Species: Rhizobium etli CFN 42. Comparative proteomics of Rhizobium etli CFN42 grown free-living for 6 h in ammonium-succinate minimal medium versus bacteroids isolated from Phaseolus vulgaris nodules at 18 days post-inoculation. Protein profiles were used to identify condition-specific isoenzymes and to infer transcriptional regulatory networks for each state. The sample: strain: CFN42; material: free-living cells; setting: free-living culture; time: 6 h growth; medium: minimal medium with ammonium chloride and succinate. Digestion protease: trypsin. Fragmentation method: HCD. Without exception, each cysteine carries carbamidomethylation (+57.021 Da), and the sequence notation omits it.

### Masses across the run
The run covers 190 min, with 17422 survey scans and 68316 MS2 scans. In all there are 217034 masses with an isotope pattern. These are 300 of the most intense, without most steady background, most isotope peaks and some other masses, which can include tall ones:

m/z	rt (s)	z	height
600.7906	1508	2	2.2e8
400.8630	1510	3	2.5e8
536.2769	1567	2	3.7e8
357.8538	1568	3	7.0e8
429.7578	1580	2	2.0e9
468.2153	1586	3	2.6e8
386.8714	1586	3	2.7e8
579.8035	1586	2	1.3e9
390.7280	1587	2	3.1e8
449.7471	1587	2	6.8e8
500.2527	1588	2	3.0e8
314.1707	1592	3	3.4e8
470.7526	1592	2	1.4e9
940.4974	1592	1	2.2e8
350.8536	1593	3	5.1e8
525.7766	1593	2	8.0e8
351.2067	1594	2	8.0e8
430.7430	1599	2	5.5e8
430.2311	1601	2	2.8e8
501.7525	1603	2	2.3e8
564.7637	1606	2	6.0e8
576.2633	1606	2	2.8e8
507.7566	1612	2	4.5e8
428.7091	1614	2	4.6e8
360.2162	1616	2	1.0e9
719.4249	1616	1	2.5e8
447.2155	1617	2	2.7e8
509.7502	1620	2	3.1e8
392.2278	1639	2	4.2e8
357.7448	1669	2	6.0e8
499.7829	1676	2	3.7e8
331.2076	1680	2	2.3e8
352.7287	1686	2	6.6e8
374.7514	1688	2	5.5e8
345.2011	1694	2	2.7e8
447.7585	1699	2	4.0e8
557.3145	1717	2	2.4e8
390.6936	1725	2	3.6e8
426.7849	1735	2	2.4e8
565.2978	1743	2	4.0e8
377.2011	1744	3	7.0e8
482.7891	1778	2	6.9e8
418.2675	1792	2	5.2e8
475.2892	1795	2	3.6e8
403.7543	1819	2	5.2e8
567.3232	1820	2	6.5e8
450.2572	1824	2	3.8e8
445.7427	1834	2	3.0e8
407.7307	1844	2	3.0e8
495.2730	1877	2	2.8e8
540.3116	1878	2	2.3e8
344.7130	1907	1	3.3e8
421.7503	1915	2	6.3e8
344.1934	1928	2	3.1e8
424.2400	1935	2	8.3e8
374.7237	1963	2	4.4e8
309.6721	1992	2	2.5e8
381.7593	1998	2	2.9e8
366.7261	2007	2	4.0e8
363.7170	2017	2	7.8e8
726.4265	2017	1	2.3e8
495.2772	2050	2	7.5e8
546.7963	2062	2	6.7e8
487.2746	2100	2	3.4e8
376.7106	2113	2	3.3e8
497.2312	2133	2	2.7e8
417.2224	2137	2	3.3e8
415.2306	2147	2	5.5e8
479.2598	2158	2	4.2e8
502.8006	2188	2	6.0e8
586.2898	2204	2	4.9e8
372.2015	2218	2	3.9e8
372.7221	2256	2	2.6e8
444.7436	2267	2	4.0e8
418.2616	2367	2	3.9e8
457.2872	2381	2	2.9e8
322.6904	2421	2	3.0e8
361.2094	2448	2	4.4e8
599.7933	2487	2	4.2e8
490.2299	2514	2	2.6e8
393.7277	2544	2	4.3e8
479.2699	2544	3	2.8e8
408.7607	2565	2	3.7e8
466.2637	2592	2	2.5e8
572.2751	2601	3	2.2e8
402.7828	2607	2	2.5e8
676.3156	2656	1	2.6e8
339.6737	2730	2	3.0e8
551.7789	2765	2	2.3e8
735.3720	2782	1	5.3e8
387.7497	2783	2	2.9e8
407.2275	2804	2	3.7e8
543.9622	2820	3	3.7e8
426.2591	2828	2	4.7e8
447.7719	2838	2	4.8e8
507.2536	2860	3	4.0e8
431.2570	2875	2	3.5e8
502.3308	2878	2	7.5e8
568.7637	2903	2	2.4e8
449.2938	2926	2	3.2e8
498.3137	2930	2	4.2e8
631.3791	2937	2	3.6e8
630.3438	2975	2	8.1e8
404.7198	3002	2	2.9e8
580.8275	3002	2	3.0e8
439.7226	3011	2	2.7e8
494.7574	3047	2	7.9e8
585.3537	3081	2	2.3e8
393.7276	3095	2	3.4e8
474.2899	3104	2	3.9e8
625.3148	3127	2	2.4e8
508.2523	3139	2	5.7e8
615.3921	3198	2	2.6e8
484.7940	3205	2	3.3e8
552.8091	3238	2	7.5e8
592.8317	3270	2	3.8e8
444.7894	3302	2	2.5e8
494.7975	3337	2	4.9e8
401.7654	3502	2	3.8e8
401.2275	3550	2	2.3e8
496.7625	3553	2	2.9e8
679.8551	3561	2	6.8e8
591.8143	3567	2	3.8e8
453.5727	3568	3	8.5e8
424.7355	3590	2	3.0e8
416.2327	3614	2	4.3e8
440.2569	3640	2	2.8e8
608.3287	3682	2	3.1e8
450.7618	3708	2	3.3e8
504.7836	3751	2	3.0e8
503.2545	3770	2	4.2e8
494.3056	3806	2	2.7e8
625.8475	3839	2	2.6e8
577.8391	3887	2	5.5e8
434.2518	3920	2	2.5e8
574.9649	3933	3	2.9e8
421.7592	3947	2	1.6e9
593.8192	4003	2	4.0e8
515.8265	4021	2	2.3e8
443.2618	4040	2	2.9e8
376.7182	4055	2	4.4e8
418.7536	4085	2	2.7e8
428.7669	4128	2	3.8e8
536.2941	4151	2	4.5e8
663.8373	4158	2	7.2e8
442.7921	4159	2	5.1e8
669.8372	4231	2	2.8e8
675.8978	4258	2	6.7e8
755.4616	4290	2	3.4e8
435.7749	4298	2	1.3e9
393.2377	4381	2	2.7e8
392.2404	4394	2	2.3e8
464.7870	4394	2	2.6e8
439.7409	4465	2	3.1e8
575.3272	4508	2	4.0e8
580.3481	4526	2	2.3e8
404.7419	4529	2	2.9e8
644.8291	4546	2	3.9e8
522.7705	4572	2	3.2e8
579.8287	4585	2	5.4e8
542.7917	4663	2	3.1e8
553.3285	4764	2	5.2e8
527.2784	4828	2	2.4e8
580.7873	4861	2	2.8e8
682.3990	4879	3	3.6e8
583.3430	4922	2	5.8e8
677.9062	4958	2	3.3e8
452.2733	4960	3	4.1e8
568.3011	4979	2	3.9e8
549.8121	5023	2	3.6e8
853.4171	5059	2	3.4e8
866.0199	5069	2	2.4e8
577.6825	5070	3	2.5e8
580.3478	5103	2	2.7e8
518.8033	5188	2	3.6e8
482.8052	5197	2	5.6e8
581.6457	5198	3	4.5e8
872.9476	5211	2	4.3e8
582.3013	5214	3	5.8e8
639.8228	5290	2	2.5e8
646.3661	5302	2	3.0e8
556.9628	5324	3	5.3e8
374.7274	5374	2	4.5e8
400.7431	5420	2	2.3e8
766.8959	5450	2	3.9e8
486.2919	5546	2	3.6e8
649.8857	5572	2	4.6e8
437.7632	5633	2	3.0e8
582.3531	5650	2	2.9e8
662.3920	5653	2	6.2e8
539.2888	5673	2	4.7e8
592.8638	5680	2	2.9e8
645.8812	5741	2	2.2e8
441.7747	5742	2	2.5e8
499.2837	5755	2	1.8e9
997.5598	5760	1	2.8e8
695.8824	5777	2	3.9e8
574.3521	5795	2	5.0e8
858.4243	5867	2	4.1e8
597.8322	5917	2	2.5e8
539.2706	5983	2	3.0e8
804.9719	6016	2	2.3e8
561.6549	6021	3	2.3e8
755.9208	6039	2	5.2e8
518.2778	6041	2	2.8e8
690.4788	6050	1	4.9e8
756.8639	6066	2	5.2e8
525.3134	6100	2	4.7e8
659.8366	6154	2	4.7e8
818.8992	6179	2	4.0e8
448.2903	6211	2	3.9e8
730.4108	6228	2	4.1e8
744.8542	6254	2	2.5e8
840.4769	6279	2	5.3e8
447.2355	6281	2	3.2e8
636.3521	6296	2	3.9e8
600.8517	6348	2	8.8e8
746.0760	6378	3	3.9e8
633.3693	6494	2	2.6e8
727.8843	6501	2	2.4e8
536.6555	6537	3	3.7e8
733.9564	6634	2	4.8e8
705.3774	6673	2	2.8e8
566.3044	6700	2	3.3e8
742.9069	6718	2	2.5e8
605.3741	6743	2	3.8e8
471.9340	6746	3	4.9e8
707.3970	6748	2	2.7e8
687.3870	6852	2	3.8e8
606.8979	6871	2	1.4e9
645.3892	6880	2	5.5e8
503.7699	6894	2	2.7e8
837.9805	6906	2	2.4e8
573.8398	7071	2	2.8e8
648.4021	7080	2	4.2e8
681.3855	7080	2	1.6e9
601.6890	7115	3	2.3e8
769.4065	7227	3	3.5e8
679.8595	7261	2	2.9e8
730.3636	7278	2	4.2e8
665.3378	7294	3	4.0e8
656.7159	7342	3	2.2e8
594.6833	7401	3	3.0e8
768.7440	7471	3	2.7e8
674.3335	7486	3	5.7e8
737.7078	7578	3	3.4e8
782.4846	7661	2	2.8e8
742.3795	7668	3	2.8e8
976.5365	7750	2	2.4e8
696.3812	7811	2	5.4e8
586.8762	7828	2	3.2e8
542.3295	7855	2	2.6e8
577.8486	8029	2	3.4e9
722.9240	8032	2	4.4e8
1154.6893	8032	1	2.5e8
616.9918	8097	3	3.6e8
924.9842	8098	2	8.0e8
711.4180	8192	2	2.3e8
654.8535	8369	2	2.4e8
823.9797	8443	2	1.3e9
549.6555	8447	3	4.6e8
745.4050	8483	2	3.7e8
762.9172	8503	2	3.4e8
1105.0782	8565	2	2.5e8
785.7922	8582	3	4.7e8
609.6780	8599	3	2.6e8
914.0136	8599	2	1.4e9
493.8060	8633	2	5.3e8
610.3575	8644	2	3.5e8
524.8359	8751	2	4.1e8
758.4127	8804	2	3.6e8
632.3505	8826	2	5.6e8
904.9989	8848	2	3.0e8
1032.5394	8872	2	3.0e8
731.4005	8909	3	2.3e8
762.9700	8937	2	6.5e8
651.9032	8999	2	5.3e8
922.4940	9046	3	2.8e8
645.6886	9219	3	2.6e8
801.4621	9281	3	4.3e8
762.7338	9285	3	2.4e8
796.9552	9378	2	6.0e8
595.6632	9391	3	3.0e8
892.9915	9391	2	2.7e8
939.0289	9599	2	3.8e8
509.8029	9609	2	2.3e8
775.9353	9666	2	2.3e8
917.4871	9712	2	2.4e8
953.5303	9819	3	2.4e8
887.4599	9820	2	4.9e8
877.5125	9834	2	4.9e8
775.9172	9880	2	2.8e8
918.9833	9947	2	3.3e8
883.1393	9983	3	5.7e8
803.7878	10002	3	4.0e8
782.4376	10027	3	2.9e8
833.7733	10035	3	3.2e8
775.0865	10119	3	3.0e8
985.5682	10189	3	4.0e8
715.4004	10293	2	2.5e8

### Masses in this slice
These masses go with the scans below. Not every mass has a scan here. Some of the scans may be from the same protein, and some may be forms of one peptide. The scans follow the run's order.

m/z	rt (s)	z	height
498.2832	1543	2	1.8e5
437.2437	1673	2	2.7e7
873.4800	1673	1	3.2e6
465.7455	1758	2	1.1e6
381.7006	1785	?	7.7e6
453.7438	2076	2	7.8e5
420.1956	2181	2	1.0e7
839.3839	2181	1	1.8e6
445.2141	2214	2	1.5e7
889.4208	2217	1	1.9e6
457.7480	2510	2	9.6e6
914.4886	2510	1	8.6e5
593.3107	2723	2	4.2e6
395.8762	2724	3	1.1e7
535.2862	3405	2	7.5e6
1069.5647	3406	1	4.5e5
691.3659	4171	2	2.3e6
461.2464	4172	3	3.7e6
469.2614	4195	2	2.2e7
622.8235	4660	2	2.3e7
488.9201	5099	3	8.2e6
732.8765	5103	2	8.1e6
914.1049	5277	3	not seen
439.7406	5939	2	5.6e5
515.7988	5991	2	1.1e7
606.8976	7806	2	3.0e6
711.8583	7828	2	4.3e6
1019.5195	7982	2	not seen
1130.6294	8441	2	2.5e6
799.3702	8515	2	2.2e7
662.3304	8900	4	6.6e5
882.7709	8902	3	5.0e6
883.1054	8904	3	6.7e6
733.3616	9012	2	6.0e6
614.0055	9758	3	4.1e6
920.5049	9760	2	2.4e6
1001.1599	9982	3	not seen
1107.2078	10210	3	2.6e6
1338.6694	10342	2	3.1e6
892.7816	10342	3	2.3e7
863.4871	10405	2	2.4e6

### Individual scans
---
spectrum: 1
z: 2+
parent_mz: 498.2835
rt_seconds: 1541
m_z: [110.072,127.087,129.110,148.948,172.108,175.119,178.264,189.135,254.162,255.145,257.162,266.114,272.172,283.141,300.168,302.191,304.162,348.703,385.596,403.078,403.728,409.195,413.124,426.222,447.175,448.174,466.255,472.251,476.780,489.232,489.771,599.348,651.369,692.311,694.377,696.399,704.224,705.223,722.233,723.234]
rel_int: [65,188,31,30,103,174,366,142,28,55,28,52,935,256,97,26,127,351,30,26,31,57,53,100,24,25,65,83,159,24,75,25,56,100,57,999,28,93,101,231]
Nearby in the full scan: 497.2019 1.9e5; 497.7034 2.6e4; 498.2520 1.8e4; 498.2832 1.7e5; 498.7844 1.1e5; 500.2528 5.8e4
Peptide call: no confident match

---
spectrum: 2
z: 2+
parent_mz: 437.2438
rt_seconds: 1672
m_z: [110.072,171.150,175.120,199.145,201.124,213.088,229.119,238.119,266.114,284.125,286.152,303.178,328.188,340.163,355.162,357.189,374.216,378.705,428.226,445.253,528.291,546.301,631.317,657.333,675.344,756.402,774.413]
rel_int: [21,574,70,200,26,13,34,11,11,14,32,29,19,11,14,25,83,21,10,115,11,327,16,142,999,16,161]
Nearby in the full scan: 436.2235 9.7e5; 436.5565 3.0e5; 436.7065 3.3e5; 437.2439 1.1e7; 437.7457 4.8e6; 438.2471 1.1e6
Peptide call: VVETAAQR
Confidence in the match: confident
Close rivals: nothing close
Protein: Pseudouridine synthase (rluC, Q2K820)
Ion assignments: 171.150 = a2 | 175.120 = y1 | 199.145 = b2 | 201.124 = int(VE-CO) | 229.119 = int(VE) | 286.152 = y2-NH3 | 303.178 = y2 | 328.188 = b3 | 357.189 = y3-NH3 | 374.216 = y3 | 378.705 = y7-H2O²⁺ | 428.226 = y4-NH3 | 445.253 = y4 | 528.291 = y5-H2O | 546.301 = y5 | 657.333 = y6-H2O | 675.344 = y6 | 756.402 = y7-H2O | 774.413 = y7

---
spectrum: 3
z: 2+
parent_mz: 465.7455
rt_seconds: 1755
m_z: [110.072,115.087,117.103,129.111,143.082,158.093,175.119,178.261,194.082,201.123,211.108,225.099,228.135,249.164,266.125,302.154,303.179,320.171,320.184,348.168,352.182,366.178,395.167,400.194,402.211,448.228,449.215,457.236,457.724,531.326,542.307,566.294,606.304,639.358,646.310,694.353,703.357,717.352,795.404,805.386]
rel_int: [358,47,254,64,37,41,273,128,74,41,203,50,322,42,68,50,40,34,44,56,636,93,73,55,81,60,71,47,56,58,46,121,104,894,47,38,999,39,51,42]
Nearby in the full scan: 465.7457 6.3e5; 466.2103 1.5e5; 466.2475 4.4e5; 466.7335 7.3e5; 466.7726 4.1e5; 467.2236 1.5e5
Peptide call: VQPGQM[Oxidation]VR
Confidence in the match: fairly confident
Close rivals: nothing close
Protein: Pseudouridine synthase (rluC, Q2K820)
Ion assignments: 158.093 = y1-NH3 | 175.119 = y1 | 211.108 = b2-NH3 | 228.135 = b2 | 320.184 = y6-CH4SO²⁺ | 352.182 = y6²⁺ | 457.236 = prec-NH3²⁺ | 542.307 = y5-CH4SO | 606.304 = y5 | 639.358 = y6-CH4SO | 703.357 = y6

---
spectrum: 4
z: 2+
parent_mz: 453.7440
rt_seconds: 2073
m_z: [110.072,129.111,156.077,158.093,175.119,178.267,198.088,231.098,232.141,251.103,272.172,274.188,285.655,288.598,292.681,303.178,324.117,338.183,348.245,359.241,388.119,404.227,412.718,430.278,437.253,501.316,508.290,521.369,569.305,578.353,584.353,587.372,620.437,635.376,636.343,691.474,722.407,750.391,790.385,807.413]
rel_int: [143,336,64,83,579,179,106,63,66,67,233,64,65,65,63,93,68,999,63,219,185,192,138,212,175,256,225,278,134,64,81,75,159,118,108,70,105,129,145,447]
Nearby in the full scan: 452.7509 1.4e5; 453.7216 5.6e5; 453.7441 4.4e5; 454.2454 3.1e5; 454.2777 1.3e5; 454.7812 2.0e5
Peptide call: VGNQAYVR
Confidence in the match: confident
Close rivals: nothing close
Protein: DNA topoisomerase (RHE_PE00209, Q2K0K0)
Ion assignments: 158.093 = y1-NH3 | 175.119 = y1 | 274.188 = y2 | 437.253 = y3 | 508.290 = y4 | 636.343 = y5 | 750.391 = y6 | 790.385 = y7-NH3 | 807.413 = y7

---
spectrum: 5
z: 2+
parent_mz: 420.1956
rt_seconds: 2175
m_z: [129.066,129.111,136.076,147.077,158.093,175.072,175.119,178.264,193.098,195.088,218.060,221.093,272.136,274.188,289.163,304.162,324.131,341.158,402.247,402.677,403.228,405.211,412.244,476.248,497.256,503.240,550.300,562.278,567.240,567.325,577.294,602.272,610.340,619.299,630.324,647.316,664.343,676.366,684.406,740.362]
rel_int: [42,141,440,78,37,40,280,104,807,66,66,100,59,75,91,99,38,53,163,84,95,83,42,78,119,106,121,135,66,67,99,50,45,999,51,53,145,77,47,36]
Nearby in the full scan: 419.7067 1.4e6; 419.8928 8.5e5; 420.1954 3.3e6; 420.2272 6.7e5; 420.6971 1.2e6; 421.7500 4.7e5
Peptide call: GYGCINR
Confidence in the match: confident
Close rivals: nothing close
Protein: Myo-inositol catabolism, acetolactate synthase protein (iolD, Q2KAI9)
Ion assignments: 136.076 = immonium Y | 158.093 = y1-NH3 | 175.119 = y1 | 193.098 = a2 | 218.060 = int(GC) | 221.093 = b2 | 272.136 = y2-NH3 | 289.163 = y2 | 402.247 = y3 | 562.278 = y4 | 602.272 = y5-NH3 | 619.299 = y5

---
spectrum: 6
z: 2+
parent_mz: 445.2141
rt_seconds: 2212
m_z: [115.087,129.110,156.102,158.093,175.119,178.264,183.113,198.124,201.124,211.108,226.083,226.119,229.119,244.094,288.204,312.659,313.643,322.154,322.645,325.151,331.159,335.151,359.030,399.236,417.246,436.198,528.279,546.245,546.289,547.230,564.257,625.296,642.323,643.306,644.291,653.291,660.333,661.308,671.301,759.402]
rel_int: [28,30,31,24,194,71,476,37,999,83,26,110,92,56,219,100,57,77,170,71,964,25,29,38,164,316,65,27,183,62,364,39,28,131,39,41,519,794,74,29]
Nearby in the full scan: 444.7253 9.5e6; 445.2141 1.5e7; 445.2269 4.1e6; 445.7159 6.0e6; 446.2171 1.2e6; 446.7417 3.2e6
Peptide call: DLPQTCR
Confidence in the match: fairly confident
Close rivals: nothing close
Protein: Probable SAM-dependent methyltransferase protein (RHE_CH00752, Q2KC70)
Ion assignments: 158.093 = y1-NH3 | 175.119 = y1 | 198.124 = int(PQ-CO) | 201.124 = a2 | 211.108 = b2-H2O | 226.119 = int(PQ) | 229.119 = b2 | 322.154 = y5-H2O²⁺ | 322.645 = y5-NH3²⁺ | 331.159 = y5²⁺ | 335.151 = y2 | 436.198 = y3 | 546.245 = y4-H2O | 547.230 = y4-NH3 | 564.257 = y4 | 643.306 = y5-H2O | 661.308 = y5
Further peaks fit a co-eluting peptide: EVNEELR/2 at m/z 444.73, with 288.204 = y2 | 417.246 = y3 | 546.289 = y4 | 660.333 = y5 | 759.402 = y6

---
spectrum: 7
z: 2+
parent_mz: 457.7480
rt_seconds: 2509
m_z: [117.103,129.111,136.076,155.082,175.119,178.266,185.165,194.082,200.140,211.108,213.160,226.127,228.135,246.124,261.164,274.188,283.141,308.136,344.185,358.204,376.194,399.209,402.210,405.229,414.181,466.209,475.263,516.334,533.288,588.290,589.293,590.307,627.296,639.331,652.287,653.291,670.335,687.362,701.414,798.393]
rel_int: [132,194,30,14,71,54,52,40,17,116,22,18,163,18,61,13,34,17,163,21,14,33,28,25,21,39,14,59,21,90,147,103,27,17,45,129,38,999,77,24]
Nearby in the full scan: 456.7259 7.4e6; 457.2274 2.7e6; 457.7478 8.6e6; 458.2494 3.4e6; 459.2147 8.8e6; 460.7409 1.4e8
Compared with scan 3, this peptide measures about 16.00 Da lighter. Shared peaks include that scan's b2 and y1. Shifted by that mass, divided by the ion's charge: scan 3's y5 to 590.307, y6 to 687.362, y6²⁺ to 344.185.
Peptide call: VQPGQMVR
Confidence in the match: confident
Close rivals: nothing close
Protein: Pseudouridine synthase (rluC, Q2K820)
Ion assignments: 155.082 = int(PG) | 175.119 = y1 | 200.140 = a2 | 211.108 = b2-NH3 | 228.135 = b2 | 274.188 = y2 | 283.141 = int(QPG) | 344.185 = y6²⁺ | 405.229 = y3 | 414.181 = int(PGQM) | 533.288 = y4 | 590.307 = y5 | 670.335 = y6-NH3 | 687.362 = y6 | 798.393 = y7-NH3

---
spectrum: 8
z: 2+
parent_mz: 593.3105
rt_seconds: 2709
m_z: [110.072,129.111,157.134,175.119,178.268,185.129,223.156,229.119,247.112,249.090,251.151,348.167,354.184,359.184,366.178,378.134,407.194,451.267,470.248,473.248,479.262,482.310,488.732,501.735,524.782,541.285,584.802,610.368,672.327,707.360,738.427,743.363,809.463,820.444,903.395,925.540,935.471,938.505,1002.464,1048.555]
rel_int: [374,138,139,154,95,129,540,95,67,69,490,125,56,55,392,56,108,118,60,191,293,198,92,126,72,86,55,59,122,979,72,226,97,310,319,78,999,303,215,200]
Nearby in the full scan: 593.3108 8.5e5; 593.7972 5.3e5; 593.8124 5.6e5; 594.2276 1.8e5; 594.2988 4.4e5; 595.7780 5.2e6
Peptide call: HIDIPHPSGGR
Confidence in the match: confident
Close rivals: nothing close
Protein: Pseudouridine synthase (rluC, Q2K820)
Ion assignments: 110.072 = immonium H | 175.119 = y1 | 223.156 = a2 | 229.119 = int(ID) | 251.151 = b2 | 348.167 = b3-H2O | 354.184 = y7²⁺ | 366.178 = b3 | 451.267 = a4 | 473.248 = y5 | 479.262 = b4 | 524.782 = y10²⁺ | 584.802 = prec-NH3²⁺ | 707.360 = y7 | 820.444 = y8 | 935.471 = y9 | 1048.555 = y10
Further peaks fit a co-eluting peptide: TM[Oxidation]EAQQPPIR/2 at m/z 593.80, with 249.090 = b2 | 378.134 = b3 | 482.310 = y4 | 610.368 = y5 | 738.427 = y6 | 809.463 = y7 | 938.505 = y8

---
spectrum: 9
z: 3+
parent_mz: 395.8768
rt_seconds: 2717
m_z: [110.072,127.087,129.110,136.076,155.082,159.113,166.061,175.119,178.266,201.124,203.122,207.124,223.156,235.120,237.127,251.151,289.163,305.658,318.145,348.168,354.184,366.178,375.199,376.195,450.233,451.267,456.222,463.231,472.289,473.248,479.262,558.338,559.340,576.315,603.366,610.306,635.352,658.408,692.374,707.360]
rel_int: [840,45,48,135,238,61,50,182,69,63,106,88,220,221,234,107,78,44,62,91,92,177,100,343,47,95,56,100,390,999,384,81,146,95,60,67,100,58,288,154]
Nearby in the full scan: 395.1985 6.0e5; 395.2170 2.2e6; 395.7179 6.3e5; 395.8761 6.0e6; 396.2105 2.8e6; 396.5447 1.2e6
The same neutral mass as scan 8, in a different charge state and at about the same time. The peaks in common include that scan's b2, b3, b4, y1, y5, y7 and y7²⁺.
Peptide call: HIDIPHPSGGR
Confidence in the match: confident
Close rivals: nothing close
Protein: Pseudouridine synthase (rluC, Q2K820)
Ion assignments: 110.072 = immonium H | 175.119 = y1 | 207.124 = int(PH-CO) | 223.156 = a2 | 235.120 = int(PH) | 237.127 = y5²⁺ | 251.151 = b2 | 289.163 = y3 | 305.658 = y6²⁺ | 348.168 = b3-H2O | 354.184 = y7²⁺ | 366.178 = b3 | 376.195 = y4 | 451.267 = a4 | 456.222 = y5-NH3 | 463.231 = int(DIPH) | 473.248 = y5 | 479.262 = b4 | 576.315 = b5 | 610.306 = y6 | 707.360 = y7

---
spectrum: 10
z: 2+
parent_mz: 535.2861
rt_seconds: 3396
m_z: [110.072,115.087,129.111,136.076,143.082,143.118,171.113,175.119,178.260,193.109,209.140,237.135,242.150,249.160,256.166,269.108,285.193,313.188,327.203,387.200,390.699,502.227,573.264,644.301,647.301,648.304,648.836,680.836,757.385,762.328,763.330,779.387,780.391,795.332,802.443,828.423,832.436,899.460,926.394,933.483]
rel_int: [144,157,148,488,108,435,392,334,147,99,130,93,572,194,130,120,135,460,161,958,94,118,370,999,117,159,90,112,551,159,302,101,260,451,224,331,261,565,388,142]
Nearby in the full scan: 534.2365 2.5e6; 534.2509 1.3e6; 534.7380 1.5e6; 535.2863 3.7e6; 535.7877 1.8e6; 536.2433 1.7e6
Peptide call: AVAAIAADPDR
Confidence in the match: confident
Close rivals: nothing close
Protein: Probable oxidoreductase protein (RHE_CH01264, Q2KAR7)
Ion assignments: 115.087 = int(AA-CO) | 143.082 = int(AA) | 143.118 = a2 | 171.113 = b2 | 175.119 = y1 | 242.150 = b3 | 256.166 = int(AAI) | 285.193 = a4 | 313.188 = b4 | 327.203 = int(AAIA) | 387.200 = y3 | 502.227 = y4 | 573.264 = y5 | 644.301 = y6 | 757.385 = y7 | 828.423 = y8 | 899.460 = y9

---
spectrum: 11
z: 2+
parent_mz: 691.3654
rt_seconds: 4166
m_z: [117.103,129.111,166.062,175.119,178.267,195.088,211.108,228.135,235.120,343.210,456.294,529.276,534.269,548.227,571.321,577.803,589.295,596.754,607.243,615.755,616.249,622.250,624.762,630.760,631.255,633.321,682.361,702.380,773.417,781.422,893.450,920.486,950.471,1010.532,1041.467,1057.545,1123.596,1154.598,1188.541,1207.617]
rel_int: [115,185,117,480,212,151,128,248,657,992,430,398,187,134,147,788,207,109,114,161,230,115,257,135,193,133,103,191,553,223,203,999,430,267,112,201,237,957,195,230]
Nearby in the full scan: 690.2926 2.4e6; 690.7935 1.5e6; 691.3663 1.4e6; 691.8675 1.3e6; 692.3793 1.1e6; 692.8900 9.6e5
Peptide call: VQPHFAISETPR
Confidence in the match: confident
Close rivals: nothing close
Protein: Probable oxidoreductase protein (RHE_CH01264, Q2KAR7)
Ion assignments: 175.119 = y1 | 211.108 = b2-NH3 | 228.135 = b2 | 235.120 = int(PH) | 529.276 = y9²⁺ | 577.803 = y10²⁺ | 589.295 = y5 | 633.321 = y11-NH3²⁺ | 682.361 = prec-H2O²⁺ | 702.380 = y6 | 773.417 = y7 | 920.486 = y8 | 1057.545 = y9 | 1154.598 = y10 | 1207.617 = b11

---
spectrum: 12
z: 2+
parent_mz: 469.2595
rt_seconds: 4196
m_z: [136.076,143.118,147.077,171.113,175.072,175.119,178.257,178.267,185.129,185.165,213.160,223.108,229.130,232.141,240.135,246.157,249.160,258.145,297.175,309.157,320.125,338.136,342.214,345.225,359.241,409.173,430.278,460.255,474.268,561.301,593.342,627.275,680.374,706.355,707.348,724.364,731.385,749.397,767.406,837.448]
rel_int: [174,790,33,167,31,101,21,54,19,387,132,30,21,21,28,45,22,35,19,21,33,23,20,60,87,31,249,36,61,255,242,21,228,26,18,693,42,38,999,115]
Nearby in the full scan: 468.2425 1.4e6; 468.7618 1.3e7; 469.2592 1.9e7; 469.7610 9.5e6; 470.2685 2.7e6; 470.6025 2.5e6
Peptide call: GISSYALAR
Confidence in the match: confident
Close rivals: nothing close
Protein: Probable SAM-dependent methyltransferase protein (RHE_CH00752, Q2KC70)
Ion assignments: 136.076 = immonium Y | 143.118 = a2 | 147.077 = int(SS-CO) | 171.113 = b2 | 175.072 = int(SS) | 175.119 = y1 | 185.129 = int(AL) | 229.130 = y2-NH3 | 240.135 = b3-H2O | 246.157 = y2 | 258.145 = b3 | 297.175 = y5²⁺ | 320.125 = int(SSY-H2O) | 338.136 = int(SSY) | 342.214 = y3-NH3 | 359.241 = y3 | 409.173 = int(SSYA) | 430.278 = y4 | 460.255 = prec-H2O²⁺ | 593.342 = y5 | 680.374 = y6 | 749.397 = y7-H2O | 767.406 = y7
Further peaks fit a co-eluting peptide: VLYSEIGR/2 at m/z 468.76, with 213.160 = b2 | 232.141 = y2 | 345.225 = y3 | 474.268 = y4 | 561.301 = y5 | 724.364 = y6 | 837.448 = y7

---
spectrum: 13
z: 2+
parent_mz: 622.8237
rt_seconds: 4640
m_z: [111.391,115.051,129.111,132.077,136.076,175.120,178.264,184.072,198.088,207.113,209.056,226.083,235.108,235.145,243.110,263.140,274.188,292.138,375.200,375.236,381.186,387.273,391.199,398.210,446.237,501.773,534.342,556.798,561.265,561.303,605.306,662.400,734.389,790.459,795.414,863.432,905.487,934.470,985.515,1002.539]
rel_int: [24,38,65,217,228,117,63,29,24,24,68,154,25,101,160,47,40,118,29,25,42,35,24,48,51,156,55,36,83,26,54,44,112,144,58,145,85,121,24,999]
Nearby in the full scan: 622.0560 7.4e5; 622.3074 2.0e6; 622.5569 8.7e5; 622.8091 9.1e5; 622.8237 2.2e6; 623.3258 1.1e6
Peptide call: NQPDQQFLVR
Confidence in the match: confident
Close rivals: nothing close
Protein: Probable SAM-dependent methyltransferase protein (RHE_CH00752, Q2KC70)
Ion assignments: 175.120 = y1 | 226.083 = b2-NH3 | 243.110 = b2 | 274.188 = y2 | 387.273 = y3 | 501.773 = y8²⁺ | 534.342 = y4 | 556.798 = y9-H2O²⁺ | 662.400 = y5 | 790.459 = y6 | 905.487 = y7 | 985.515 = y8-NH3 | 1002.539 = y8

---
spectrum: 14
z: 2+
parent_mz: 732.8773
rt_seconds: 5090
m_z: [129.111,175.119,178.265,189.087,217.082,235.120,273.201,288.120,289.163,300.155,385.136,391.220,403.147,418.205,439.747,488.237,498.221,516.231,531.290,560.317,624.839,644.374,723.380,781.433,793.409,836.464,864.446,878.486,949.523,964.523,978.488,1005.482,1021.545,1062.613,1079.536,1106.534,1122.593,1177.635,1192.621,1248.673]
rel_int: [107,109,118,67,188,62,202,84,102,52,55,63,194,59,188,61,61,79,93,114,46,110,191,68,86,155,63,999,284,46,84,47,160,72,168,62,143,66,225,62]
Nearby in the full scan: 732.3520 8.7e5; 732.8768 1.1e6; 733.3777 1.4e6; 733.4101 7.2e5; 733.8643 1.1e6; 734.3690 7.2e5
Peptide call: SEADLAPHLIENR
Confidence in the match: confident
Close rivals: nothing close
Protein: Probable FAD-dependent oxidoreductase protein (RHE_CH00898, Q2KBS7)
Ion assignments: 175.119 = y1 | 189.087 = a2 | 217.082 = b2 | 235.120 = int(PH) | 288.120 = b3 | 289.163 = y2 | 300.155 = int(ADL) | 385.136 = b4-H2O | 391.220 = y6²⁺ | 403.147 = b4 | 418.205 = y3 | 439.747 = y7²⁺ | 488.237 = a5 | 498.221 = b5-H2O | 516.231 = b5 | 531.290 = y4 | 624.839 = y11²⁺ | 644.374 = y5 | 781.433 = y6 | 878.486 = y7 | 949.523 = y8 | 1062.613 = y9 | 1177.635 = y10 | 1248.673 = y11

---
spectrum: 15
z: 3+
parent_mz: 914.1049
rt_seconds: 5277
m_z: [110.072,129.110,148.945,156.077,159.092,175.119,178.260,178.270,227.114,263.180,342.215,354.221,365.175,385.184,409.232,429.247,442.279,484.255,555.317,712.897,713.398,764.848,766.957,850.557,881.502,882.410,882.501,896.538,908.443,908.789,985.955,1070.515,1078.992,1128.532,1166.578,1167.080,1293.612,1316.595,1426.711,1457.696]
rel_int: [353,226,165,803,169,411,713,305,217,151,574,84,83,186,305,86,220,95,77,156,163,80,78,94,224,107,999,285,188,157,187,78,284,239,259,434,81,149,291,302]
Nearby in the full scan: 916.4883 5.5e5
Peptide call: unassigned

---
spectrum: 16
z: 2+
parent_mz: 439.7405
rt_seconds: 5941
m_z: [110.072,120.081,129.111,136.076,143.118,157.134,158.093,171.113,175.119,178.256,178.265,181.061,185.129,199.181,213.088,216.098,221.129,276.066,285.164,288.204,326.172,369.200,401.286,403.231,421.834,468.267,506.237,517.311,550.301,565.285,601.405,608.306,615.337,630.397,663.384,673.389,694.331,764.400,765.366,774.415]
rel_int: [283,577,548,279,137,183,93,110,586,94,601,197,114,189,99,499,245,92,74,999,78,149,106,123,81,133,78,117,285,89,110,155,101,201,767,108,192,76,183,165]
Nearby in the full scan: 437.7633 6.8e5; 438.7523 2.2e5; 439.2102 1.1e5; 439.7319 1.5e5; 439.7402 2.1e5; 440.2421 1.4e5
Peptide call: SQLFDLR
Confidence in the match: fairly confident
Close rivals: nothing close
Protein: Glycerol kinase protein (glpKch1, Q2K7L0)
Ion assignments: 120.081 = immonium F | 158.093 = y1-NH3 | 175.119 = y1 | 216.098 = b2 | 288.204 = y2 | 403.231 = y3 | 550.301 = y4 | 663.384 = y5 | 774.415 = y6-NH3

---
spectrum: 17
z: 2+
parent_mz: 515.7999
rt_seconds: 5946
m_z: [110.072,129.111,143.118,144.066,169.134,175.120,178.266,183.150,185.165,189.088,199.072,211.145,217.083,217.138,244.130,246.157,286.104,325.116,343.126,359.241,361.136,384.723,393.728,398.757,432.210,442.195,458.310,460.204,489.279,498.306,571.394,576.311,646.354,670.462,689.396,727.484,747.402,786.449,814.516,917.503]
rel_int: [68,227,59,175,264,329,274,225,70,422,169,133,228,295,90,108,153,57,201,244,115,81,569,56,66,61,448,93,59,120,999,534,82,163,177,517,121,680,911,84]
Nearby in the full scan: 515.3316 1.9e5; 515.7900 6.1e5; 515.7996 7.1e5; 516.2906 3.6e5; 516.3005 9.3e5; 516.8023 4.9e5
Peptide call: DTSGVLVIAR
Confidence in the match: confident
Close rivals: nothing close
Protein: Pseudouridine synthase (rluC, Q2K820)
Ion assignments: 175.120 = y1 | 189.088 = a2 | 199.072 = b2-H2O | 217.083 = b2 | 244.130 = int(SGV) | 246.157 = y2 | 286.104 = b3-H2O | 343.126 = b4-H2O | 359.241 = y3 | 361.136 = b4 | 398.757 = y8-H2O²⁺ | 432.210 = a5 | 442.195 = b5-H2O | 458.310 = y4 | 460.204 = b5 | 571.394 = y5 | 670.462 = y6 | 727.484 = y7 | 814.516 = y8
Further peaks fit a co-eluting peptide: LMPLSLSNR/2 at m/z 515.79, with 489.279 = y4 | 576.311 = y5 | 689.396 = y6 | 786.449 = y7

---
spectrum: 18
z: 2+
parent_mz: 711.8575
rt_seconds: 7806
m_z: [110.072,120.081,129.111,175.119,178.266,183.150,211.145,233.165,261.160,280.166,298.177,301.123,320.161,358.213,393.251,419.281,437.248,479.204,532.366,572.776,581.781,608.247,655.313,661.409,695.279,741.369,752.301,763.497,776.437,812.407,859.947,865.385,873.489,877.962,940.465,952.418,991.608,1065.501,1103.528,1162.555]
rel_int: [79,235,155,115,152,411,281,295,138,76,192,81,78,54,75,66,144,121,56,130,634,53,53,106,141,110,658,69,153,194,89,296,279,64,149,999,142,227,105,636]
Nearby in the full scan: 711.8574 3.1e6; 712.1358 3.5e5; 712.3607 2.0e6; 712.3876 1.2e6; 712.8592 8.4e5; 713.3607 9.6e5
Peptide call: LFPLSLGSEGSCR
Confidence in the match: confident
Close rivals: nothing close
Protein: Probable FAD-dependent oxidoreductase protein (RHE_CH00898, Q2KBS7)
Ion assignments: 120.081 = immonium F | 175.119 = y1 | 183.150 = int(PL-CO) | 211.145 = int(PL) | 233.165 = a2 | 261.160 = b2 | 280.166 = int(PLS-H2O) | 298.177 = int(PLS) | 358.213 = b3 | 479.204 = y4 | 572.776 = y11-H2O²⁺ | 581.781 = y11²⁺ | 608.247 = y5 | 655.313 = y12²⁺ | 695.279 = y6 | 752.301 = y7 | 865.385 = y8 | 952.418 = y9 | 1065.501 = y10 | 1162.555 = y11

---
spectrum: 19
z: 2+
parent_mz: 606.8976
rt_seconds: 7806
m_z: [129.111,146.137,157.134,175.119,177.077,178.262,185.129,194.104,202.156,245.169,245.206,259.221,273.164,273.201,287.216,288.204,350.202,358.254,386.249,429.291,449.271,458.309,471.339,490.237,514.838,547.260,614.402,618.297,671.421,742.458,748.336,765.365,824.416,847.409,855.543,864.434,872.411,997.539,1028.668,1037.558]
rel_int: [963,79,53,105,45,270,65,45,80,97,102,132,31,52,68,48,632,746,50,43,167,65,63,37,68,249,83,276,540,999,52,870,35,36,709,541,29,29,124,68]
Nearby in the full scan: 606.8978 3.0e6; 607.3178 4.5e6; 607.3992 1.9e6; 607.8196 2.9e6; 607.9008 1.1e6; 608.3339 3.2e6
Peptide call: none found

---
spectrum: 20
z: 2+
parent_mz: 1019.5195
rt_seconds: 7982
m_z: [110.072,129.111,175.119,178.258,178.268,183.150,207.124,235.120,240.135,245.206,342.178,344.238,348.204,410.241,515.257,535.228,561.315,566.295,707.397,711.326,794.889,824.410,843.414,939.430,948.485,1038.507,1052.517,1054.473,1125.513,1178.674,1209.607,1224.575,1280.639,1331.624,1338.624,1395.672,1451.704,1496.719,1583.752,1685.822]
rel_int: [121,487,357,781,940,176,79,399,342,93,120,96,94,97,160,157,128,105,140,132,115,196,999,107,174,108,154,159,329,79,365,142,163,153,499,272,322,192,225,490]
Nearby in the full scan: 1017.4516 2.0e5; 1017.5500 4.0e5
Peptide call: IGGNLSTN[Deamidated]AGGTAVLAYGNMR
Confidence in the match: fairly confident
Close rivals: nothing close
Protein: Probable FAD-dependent oxidoreductase protein (RHE_CH00898, Q2KBS7)
Ion assignments: 175.119 = y1 | 342.178 = b4 | 711.326 = y6 | 824.410 = y7 | 1209.607 = y12 | 1280.639 = y13 | 1395.672 = y14 | 1496.719 = y15 | 1583.752 = y16

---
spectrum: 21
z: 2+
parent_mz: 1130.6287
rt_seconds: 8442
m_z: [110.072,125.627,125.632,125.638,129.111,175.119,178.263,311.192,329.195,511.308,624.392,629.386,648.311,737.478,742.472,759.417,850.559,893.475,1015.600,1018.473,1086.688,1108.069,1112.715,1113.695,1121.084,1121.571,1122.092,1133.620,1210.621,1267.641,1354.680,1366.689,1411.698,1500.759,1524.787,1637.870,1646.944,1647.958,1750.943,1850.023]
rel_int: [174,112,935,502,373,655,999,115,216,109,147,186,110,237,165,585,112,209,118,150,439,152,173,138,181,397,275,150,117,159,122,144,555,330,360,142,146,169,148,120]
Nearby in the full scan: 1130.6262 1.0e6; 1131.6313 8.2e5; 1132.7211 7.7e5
Peptide call: no peptide assigned

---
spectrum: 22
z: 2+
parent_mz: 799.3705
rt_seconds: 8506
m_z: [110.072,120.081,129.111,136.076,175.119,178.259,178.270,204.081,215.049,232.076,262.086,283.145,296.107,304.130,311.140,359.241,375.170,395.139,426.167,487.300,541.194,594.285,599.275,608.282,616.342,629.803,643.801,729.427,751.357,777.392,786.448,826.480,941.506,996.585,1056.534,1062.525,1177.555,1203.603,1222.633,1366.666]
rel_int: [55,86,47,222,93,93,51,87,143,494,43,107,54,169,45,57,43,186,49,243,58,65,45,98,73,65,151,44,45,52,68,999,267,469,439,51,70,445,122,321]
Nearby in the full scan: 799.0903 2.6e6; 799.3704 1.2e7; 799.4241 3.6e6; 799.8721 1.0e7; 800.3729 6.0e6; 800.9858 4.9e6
Peptide call: ACYFDDPLEGAALR
Confidence in the match: confident
Close rivals: nothing close
Protein: Probable SAM-dependent methyltransferase protein (RHE_CH00752, Q2KC70)
Ion assignments: 120.081 = immonium F | 136.076 = immonium Y | 175.119 = y1 | 204.081 = a2 | 232.076 = b2 | 283.145 = int(YF-CO) | 311.140 = int(YF) | 359.241 = y3 | 395.139 = b3 | 426.167 = int(YFD) | 487.300 = y5 | 541.194 = int(YFDD) | 616.342 = y6 | 729.427 = y7 | 826.480 = y8 | 941.506 = y9 | 1056.534 = y10 | 1203.603 = y11 | 1366.666 = y12

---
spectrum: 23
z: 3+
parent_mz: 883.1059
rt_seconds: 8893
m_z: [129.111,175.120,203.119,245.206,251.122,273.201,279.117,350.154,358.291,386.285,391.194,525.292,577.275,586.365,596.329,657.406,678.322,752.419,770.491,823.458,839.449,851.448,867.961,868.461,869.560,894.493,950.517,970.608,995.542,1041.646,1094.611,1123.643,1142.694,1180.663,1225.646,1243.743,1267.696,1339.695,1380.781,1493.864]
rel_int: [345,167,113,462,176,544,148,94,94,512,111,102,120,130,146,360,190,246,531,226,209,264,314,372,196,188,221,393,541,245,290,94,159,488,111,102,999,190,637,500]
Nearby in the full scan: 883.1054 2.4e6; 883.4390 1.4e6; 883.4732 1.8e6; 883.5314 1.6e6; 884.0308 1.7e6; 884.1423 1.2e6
Peptide call: FMACTTSIGPGALNMVTAAGVAHVNR picked at isotope +1
Confidence in the match: confident
Close rivals: nothing close
Protein: Myo-inositol catabolism, acetolactate synthase protein (iolD, Q2KAI9)
Ion assignments: 175.120 = y1 | 251.122 = a2 | 279.117 = b2 | 350.154 = b3 | 525.292 = y4 | 596.329 = y5 | 752.419 = y7 | 823.458 = y8 | 839.449 = y17²⁺ | 867.961 = y18²⁺ | 868.461 = y18²⁺ isotope | 894.493 = y9 | 995.542 = y10 | 1094.611 = y11 | 1225.646 = y12 | 1339.695 = y13

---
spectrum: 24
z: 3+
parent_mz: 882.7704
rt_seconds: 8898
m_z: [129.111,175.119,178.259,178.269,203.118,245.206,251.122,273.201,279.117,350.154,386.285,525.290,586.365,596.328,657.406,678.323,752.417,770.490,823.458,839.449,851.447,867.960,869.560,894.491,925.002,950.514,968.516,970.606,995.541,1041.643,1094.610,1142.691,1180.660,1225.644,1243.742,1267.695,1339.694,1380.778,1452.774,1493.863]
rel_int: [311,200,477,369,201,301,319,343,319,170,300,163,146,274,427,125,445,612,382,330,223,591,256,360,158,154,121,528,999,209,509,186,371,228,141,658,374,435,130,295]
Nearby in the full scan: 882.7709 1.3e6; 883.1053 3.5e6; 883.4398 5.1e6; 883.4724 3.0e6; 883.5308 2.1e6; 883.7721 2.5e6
Peptide call: FMACTTSIGPGALNMVTAAGVAHVNR
Confidence in the match: confident
Close rivals: nothing close
Protein: Myo-inositol catabolism, acetolactate synthase protein (iolD, Q2KAI9)
Ion assignments: 175.119 = y1 | 251.122 = a2 | 279.117 = b2 | 350.154 = b3 | 525.290 = y4 | 596.328 = y5 | 752.417 = y7 | 823.458 = y8 | 839.449 = y17²⁺ | 867.960 = y18²⁺ | 894.491 = y9 | 995.541 = y10 | 1094.610 = y11 | 1225.644 = y12 | 1339.694 = y13 | 1452.774 = y14

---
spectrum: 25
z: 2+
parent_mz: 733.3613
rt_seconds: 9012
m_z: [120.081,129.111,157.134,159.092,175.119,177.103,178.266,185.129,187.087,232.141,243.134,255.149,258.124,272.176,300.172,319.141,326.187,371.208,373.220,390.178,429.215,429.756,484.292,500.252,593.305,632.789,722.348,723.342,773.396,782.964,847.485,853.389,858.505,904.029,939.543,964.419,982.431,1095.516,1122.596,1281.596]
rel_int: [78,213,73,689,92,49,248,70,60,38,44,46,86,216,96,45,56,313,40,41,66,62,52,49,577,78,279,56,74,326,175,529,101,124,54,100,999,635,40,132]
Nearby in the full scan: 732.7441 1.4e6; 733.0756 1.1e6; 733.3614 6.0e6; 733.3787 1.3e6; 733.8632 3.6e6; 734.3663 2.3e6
Peptide call: LAWLEMEPYTGR
Confidence in the match: confident
Close rivals: nothing close
Protein: Pseudouridine synthase (rluC, Q2K820)
Ion assignments: 157.134 = a2 | 159.092 = immonium W | 175.119 = y1 | 185.129 = b2 | 232.141 = y2 | 243.134 = int(LE) | 258.124 = int(AW) | 272.176 = int(WL-CO) | 300.172 = int(WL) | 371.208 = b3 | 429.215 = int(WLE) | 484.292 = b4 | 500.252 = int(AWLE) | 593.305 = y5 | 632.789 = y10-NH3²⁺ | 722.348 = y6 | 853.389 = y7 | 964.419 = y8-H2O | 982.431 = y8 | 1095.516 = y9 | 1281.596 = y10

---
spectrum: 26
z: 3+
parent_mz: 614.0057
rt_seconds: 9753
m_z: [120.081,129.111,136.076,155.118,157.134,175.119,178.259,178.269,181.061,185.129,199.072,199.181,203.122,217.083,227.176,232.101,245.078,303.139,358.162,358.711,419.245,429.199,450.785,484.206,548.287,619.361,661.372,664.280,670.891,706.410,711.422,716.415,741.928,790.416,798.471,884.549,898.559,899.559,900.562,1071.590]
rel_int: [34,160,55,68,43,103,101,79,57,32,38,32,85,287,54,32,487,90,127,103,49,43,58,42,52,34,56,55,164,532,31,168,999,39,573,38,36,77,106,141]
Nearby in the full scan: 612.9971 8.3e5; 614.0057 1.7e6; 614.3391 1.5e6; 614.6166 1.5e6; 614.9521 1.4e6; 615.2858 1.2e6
Peptide call: DELAAIRPAIEIELMR
Confidence in the match: confident
Close rivals: nothing close
Protein: Probable FAD-dependent oxidoreductase protein (RHE_CH00898, Q2KBS7)
Ion assignments: 157.134 = int(LA-CO) | 175.119 = y1 | 185.129 = int(LA) | 217.083 = a2 | 245.078 = b2 | 358.162 = b3 | 419.245 = y3 | 429.199 = b4 | 548.287 = y4 | 661.372 = y5 | 670.891 = y11²⁺ | 706.410 = y12²⁺ | 741.928 = y13²⁺ | 790.416 = y6 | 798.471 = y14²⁺ | 1071.590 = y9

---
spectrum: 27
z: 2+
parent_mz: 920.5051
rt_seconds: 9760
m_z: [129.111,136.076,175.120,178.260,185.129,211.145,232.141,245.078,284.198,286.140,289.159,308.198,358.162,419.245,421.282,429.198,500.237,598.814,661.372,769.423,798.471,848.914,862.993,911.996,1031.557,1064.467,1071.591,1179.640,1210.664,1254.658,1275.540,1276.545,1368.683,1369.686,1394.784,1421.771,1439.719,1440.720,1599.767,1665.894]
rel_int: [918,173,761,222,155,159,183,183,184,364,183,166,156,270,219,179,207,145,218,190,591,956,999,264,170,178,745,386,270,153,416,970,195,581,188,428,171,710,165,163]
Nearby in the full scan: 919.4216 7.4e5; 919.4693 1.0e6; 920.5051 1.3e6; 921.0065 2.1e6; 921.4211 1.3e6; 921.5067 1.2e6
The same neutral mass as scan 26, in a different charge state and at about the same time. The peaks in common include scan 26's b2, b3, b4, y1, y3, y5, y9 and y14²⁺.
Peptide call: DELAAIRPAIEIELMR
Confidence in the match: confident
Close rivals: nothing close
Protein: Probable FAD-dependent oxidoreductase protein (RHE_CH00898, Q2KBS7)
Ion assignments: 175.120 = y1 | 185.129 = int(LA) | 245.078 = b2 | 358.162 = b3 | 419.245 = y3 | 429.198 = b4 | 500.237 = b5 | 661.372 = y5 | 769.423 = b7 | 798.471 = y14²⁺ | 862.993 = y15²⁺ | 911.996 = prec-NH3²⁺ | 1071.591 = y9 | 1179.640 = b11 | 1210.664 = y10-NH3 | 1394.784 = y12-NH3 | 1421.771 = b13 | 1665.894 = b15

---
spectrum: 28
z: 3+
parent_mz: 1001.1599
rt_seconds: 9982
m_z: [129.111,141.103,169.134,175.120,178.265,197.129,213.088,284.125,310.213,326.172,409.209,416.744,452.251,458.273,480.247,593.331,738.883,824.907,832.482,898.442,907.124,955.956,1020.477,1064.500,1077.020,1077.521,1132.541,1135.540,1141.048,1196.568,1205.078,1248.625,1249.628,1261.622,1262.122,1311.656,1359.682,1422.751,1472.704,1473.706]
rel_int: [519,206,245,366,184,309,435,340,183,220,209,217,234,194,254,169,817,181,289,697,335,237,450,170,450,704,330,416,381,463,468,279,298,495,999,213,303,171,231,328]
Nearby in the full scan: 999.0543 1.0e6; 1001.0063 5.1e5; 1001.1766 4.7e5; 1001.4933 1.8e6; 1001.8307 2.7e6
Peptide call: APDPVLQQIEDFGDGTVSANDAFRPVSR
Confidence in the match: fairly confident
Close rivals: nothing close
Protein: Myo-inositol catabolism, acetolactate synthase protein (iolD, Q2KAI9)
Ion assignments: 141.103 = a2 | 169.134 = int(PV-CO) | 175.120 = y1 | 197.129 = int(PV) | 213.088 = int(PD) | 284.125 = b3 | 310.213 = int(PVL) | 409.209 = int(PDPV) | 416.744 = y7²⁺ | 452.251 = a5 | 458.273 = y4 | 480.247 = b5 | 593.331 = b6 | 738.883 = y14²⁺ | 824.907 = y16²⁺ | 832.482 = y7 | 898.442 = y17²⁺ | 955.956 = y18²⁺ | 1020.477 = y19²⁺ | 1077.020 = y20²⁺ | 1077.521 = y20²⁺ isotope | 1132.541 = y21-NH3²⁺ | 1141.048 = y21²⁺ | 1196.568 = y22-NH3²⁺ | 1205.078 = y22²⁺ | 1261.622 = y23²⁺ | 1262.122 = y23²⁺ isotope | 1359.682 = y25²⁺

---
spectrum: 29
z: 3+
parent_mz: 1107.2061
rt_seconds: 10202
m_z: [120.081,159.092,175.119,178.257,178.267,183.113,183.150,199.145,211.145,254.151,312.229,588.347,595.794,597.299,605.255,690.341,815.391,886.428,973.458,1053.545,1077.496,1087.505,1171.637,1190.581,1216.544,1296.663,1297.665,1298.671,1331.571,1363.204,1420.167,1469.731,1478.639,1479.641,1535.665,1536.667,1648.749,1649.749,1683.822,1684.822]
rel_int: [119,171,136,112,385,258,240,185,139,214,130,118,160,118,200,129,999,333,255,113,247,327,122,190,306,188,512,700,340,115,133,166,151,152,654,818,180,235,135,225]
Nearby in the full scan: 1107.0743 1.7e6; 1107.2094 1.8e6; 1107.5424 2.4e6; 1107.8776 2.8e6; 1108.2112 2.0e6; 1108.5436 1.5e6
Peptide call: VTAPLPPHMVQSWNLLGFDENSAPIRDDEA
Confidence in the match: fairly confident
Close rivals: nothing close
Protein: Pseudouridine synthase (rluC, Q2K820)
Ion assignments: 120.081 = immonium F | 159.092 = immonium W | 183.113 = b2-H2O | 183.150 = int(PL-CO) | 211.145 = int(PL) | 254.151 = b3-H2O | 597.299 = int(PIRDD) | 605.255 = y5 | 690.341 = int(PPHMVQ) | 815.391 = y7 | 886.428 = y8 | 973.458 = y9 | 1087.505 = y10 | 1171.637 = b11 | 1216.544 = y11 | 1331.571 = y12 | 1478.639 = y13 | 1479.641 = y13 isotope | 1535.665 = y14 | 1536.667 = y14 isotope | 1648.749 = y15 | 1649.749 = y15 isotope

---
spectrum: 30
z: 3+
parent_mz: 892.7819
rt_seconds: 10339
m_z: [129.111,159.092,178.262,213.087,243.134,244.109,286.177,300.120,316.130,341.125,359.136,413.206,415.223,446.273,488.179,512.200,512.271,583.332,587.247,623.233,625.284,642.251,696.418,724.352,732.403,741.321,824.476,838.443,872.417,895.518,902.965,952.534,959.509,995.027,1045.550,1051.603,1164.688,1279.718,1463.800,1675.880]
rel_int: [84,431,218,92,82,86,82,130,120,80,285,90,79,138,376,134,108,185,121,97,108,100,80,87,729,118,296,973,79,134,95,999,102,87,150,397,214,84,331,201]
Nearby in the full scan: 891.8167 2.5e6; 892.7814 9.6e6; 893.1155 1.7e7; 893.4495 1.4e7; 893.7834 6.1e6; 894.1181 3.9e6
Peptide call: DGWEVTALEPDPSDLVGAGAIHSLAR
Confidence in the match: confident
Close rivals: nothing close
Protein: Probable SAM-dependent methyltransferase protein (RHE_CH00752, Q2KC70)
Ion assignments: 159.092 = immonium W | 213.087 = int(PD) | 243.134 = int(LE) | 244.109 = int(GW) | 286.177 = int(TAL) | 300.120 = int(DPS) | 316.130 = int(WE) | 341.125 = b3-H2O | 359.136 = b3 | 413.206 = int(PSDL) | 415.223 = int(TALE) | 446.273 = y4 | 488.179 = b4 | 512.200 = int(PDPSD) | 512.271 = int(PSDLV) | 583.332 = y5 | 587.247 = b5 | 625.284 = int(PDPSDL) | 696.418 = y6 | 732.403 = y15²⁺ | 741.321 = b7-H2O | 824.476 = y8 | 838.443 = y17²⁺ | 872.417 = b8 | 895.518 = y9 | 902.965 = y18²⁺ | 952.534 = y10 | 959.509 = y19²⁺ | 995.027 = y20²⁺ | 1045.550 = y21²⁺ | 1051.603 = y11 | 1164.688 = y12 | 1279.718 = y13 | 1463.800 = y15 | 1675.880 = y17

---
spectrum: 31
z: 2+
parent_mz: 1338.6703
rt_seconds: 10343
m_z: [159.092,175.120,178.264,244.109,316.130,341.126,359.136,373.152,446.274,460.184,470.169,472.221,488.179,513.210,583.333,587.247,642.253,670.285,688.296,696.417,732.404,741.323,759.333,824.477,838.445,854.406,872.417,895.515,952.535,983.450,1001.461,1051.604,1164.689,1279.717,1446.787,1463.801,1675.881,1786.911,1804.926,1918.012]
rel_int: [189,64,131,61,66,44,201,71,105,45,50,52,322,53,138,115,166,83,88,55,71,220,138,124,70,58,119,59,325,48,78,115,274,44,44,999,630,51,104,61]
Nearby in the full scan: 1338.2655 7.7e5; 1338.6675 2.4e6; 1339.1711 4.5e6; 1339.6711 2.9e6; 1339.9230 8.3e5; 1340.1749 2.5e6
The same neutral mass as scan 30, in a different charge state and at about the same time. The peaks in common include that scan's y10, y11, y12, y13, y15, y15²⁺, y17 and y17²⁺.
Peptide call: DGWEVTALEPDPSDLVGAGAIHSLAR
Confidence in the match: confident
Close rivals: nothing close
Protein: Probable SAM-dependent methyltransferase protein (RHE_CH00752, Q2KC70)
Ion assignments: 159.092 = immonium W | 175.120 = y1 | 244.109 = int(GW) | 316.130 = int(WE) | 341.126 = b3-H2O | 359.136 = b3 | 373.152 = int(GWE) | 446.274 = y4 | 460.184 = a4 | 470.169 = b4-H2O | 472.221 = int(GWEV) | 488.179 = b4 | 583.333 = y5 | 587.247 = b5 | 670.285 = b6-H2O | 688.296 = b6 | 696.417 = y6 | 732.404 = y15²⁺ | 741.323 = b7-H2O | 759.333 = b7 | 824.477 = y8 | 838.445 = y17²⁺ | 854.406 = b8-H2O | 872.417 = b8 | 895.515 = y9 | 952.535 = y10 | 983.450 = b9-H2O | 1001.461 = b9 | 1051.604 = y11 | 1164.689 = y12 | 1279.717 = y13 | 1446.787 = y15-NH3 | 1463.801 = y15 | 1675.881 = y17 | 1786.911 = y18-H2O | 1804.926 = y18 | 1918.012 = y19

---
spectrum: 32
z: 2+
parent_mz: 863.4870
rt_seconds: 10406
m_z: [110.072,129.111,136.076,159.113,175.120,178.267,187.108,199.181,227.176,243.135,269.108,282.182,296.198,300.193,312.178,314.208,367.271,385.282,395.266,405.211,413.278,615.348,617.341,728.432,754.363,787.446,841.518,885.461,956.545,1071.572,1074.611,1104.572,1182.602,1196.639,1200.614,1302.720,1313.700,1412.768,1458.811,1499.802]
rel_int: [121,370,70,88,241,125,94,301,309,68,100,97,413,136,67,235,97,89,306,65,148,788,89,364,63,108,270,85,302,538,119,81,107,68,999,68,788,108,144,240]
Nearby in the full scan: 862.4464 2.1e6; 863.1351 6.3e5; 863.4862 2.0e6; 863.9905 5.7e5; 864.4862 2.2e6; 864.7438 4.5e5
Peptide call: LLSVIEDDILPLTER
Confidence in the match: confident
Close rivals: nothing close
Protein: Probable deoxycytidylate deaminase family protein (RHE_CH01957, Q2K8U3)
Ion assignments: 159.113 = int(SV-CO) | 175.120 = y1 | 187.108 = int(SV) | 199.181 = a2 | 227.176 = b2 | 243.135 = int(IE) | 282.182 = int(LSV-H2O) | 296.198 = b3-H2O | 300.193 = int(LSV) | 314.208 = b3 | 385.282 = a4 | 395.266 = b4-H2O | 405.211 = y3 | 413.278 = b4 | 615.348 = y5 | 728.432 = y6 | 841.518 = y7 | 885.461 = b8 | 956.545 = y8 | 1071.572 = y9 | 1182.602 = y10-H2O | 1200.614 = y10 | 1313.700 = y11 | 1412.768 = y12 | 1499.802 = y13

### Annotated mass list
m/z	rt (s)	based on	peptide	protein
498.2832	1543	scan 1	unlabelled	-
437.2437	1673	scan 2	VVETAAQR	rluC
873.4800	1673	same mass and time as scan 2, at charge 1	VVETAAQR	rluC
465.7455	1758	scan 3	VQPGQM[Oxidation]VR	rluC
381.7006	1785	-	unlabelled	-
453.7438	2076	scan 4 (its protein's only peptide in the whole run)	VGNQAYVR	DNA topoisomerase (Q2K0K0) (rests on one peptide)
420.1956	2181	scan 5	GYGCINR	iolD
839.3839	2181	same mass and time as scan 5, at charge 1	GYGCINR	iolD
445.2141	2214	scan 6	DLPQTCR	Probable SAM-dependent methyltransferase protein (Q2KC70)
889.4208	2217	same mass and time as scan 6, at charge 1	DLPQTCR	Probable SAM-dependent methyltransferase protein (Q2KC70)
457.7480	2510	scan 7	VQPGQMVR	rluC
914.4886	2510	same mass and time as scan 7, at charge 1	VQPGQMVR	rluC
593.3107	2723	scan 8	HIDIPHPSGGR	rluC
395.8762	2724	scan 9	HIDIPHPSGGR	rluC
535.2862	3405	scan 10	AVAAIAADPDR	Probable oxidoreductase protein (Q2KAR7)
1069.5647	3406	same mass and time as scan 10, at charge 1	AVAAIAADPDR	Probable oxidoreductase protein (Q2KAR7)
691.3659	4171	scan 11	VQPHFAISETPR	Probable oxidoreductase protein (Q2KAR7)
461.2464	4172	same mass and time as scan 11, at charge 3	VQPHFAISETPR	Probable oxidoreductase protein (Q2KAR7)
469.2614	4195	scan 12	GISSYALAR	Probable SAM-dependent methyltransferase protein (Q2KC70)
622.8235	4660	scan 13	NQPDQQFLVR	Probable SAM-dependent methyltransferase protein (Q2KC70)
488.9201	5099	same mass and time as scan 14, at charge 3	SEADLAPHLIENR	Probable FAD-dependent oxidoreductase protein (Q2KBS7)
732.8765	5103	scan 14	SEADLAPHLIENR	Probable FAD-dependent oxidoreductase protein (Q2KBS7)
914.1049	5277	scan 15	unlabelled	-
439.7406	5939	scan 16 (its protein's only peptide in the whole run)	SQLFDLR	glpKch1 (rests on one peptide)
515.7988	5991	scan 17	DTSGVLVIAR	rluC
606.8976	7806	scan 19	unlabelled	-
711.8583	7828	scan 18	LFPLSLGSEGSCR	Probable FAD-dependent oxidoreductase protein (Q2KBS7)
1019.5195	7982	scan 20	IGGNLSTN[Deamidated]AGGTAVLAYGNMR	Probable FAD-dependent oxidoreductase protein (Q2KBS7)
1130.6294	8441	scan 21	unlabelled	-
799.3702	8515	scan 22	ACYFDDPLEGAALR	Probable SAM-dependent methyltransferase protein (Q2KC70)
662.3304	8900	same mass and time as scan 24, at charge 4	FMACTTSIGPGALNMVTAAGVAHVNR	iolD
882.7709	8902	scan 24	FMACTTSIGPGALNMVTAAGVAHVNR	iolD
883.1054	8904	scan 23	FMACTTSIGPGALNMVTAAGVAHVNR picked at isotope +1	iolD
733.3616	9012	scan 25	LAWLEMEPYTGR	rluC
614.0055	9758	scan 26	DELAAIRPAIEIELMR	Probable FAD-dependent oxidoreductase protein (Q2KBS7)
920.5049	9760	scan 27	DELAAIRPAIEIELMR	Probable FAD-dependent oxidoreductase protein (Q2KBS7)
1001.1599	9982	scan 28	APDPVLQQIEDFGDGTVSANDAFRPVSR	iolD
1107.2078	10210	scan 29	VTAPLPPHMVQSWNLLGFDENSAPIRDDEA	rluC
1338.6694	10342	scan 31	DGWEVTALEPDPSDLVGAGAIHSLAR	Probable SAM-dependent methyltransferase protein (Q2KC70)
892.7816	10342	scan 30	DGWEVTALEPDPSDLVGAGAIHSLAR	Probable SAM-dependent methyltransferase protein (Q2KC70)
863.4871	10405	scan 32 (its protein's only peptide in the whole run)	LLSVIEDDILPLTER	Probable deoxycytidylate deaminase family protein (Q2K8U3) (rests on one peptide)

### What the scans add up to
- Scans 2, 3, 7, 8, 9, 17, 25 and 29: 6 peptides of Pseudouridine synthase (rluC, Q2K820). These scans cover residues 41-48, 133-142, 212-231, 275-285 and 288-317 of its 317 residues.
- Scans 5, 23, 24 and 28: 3 peptides of Myo-inositol catabolism, acetolactate synthase protein (iolD, Q2KAI9). These scans cover residues 85-110, 125-152 and 500-506 of its 616 residues.
- Scans 6, 12, 13, 22, 30 and 31: 5 peptides of Probable SAM-dependent methyltransferase protein (RHE_CH00752, Q2KC70). These scans cover residues 12-35, 64-98 and 135-141 of its 286 residues.
- Scans 10 and 11: 2 peptides of Probable oxidoreductase protein (RHE_CH01264, Q2KAR7). These scans cover residues 225-236 and 241-251 of its 300 residues.
- Scans 14, 18, 20, 26 and 27: 4 peptides of Probable FAD-dependent oxidoreductase protein (RHE_CH00898, Q2KBS7). These scans cover residues 25-37, 133-166 and 440-455 of its 477 residues.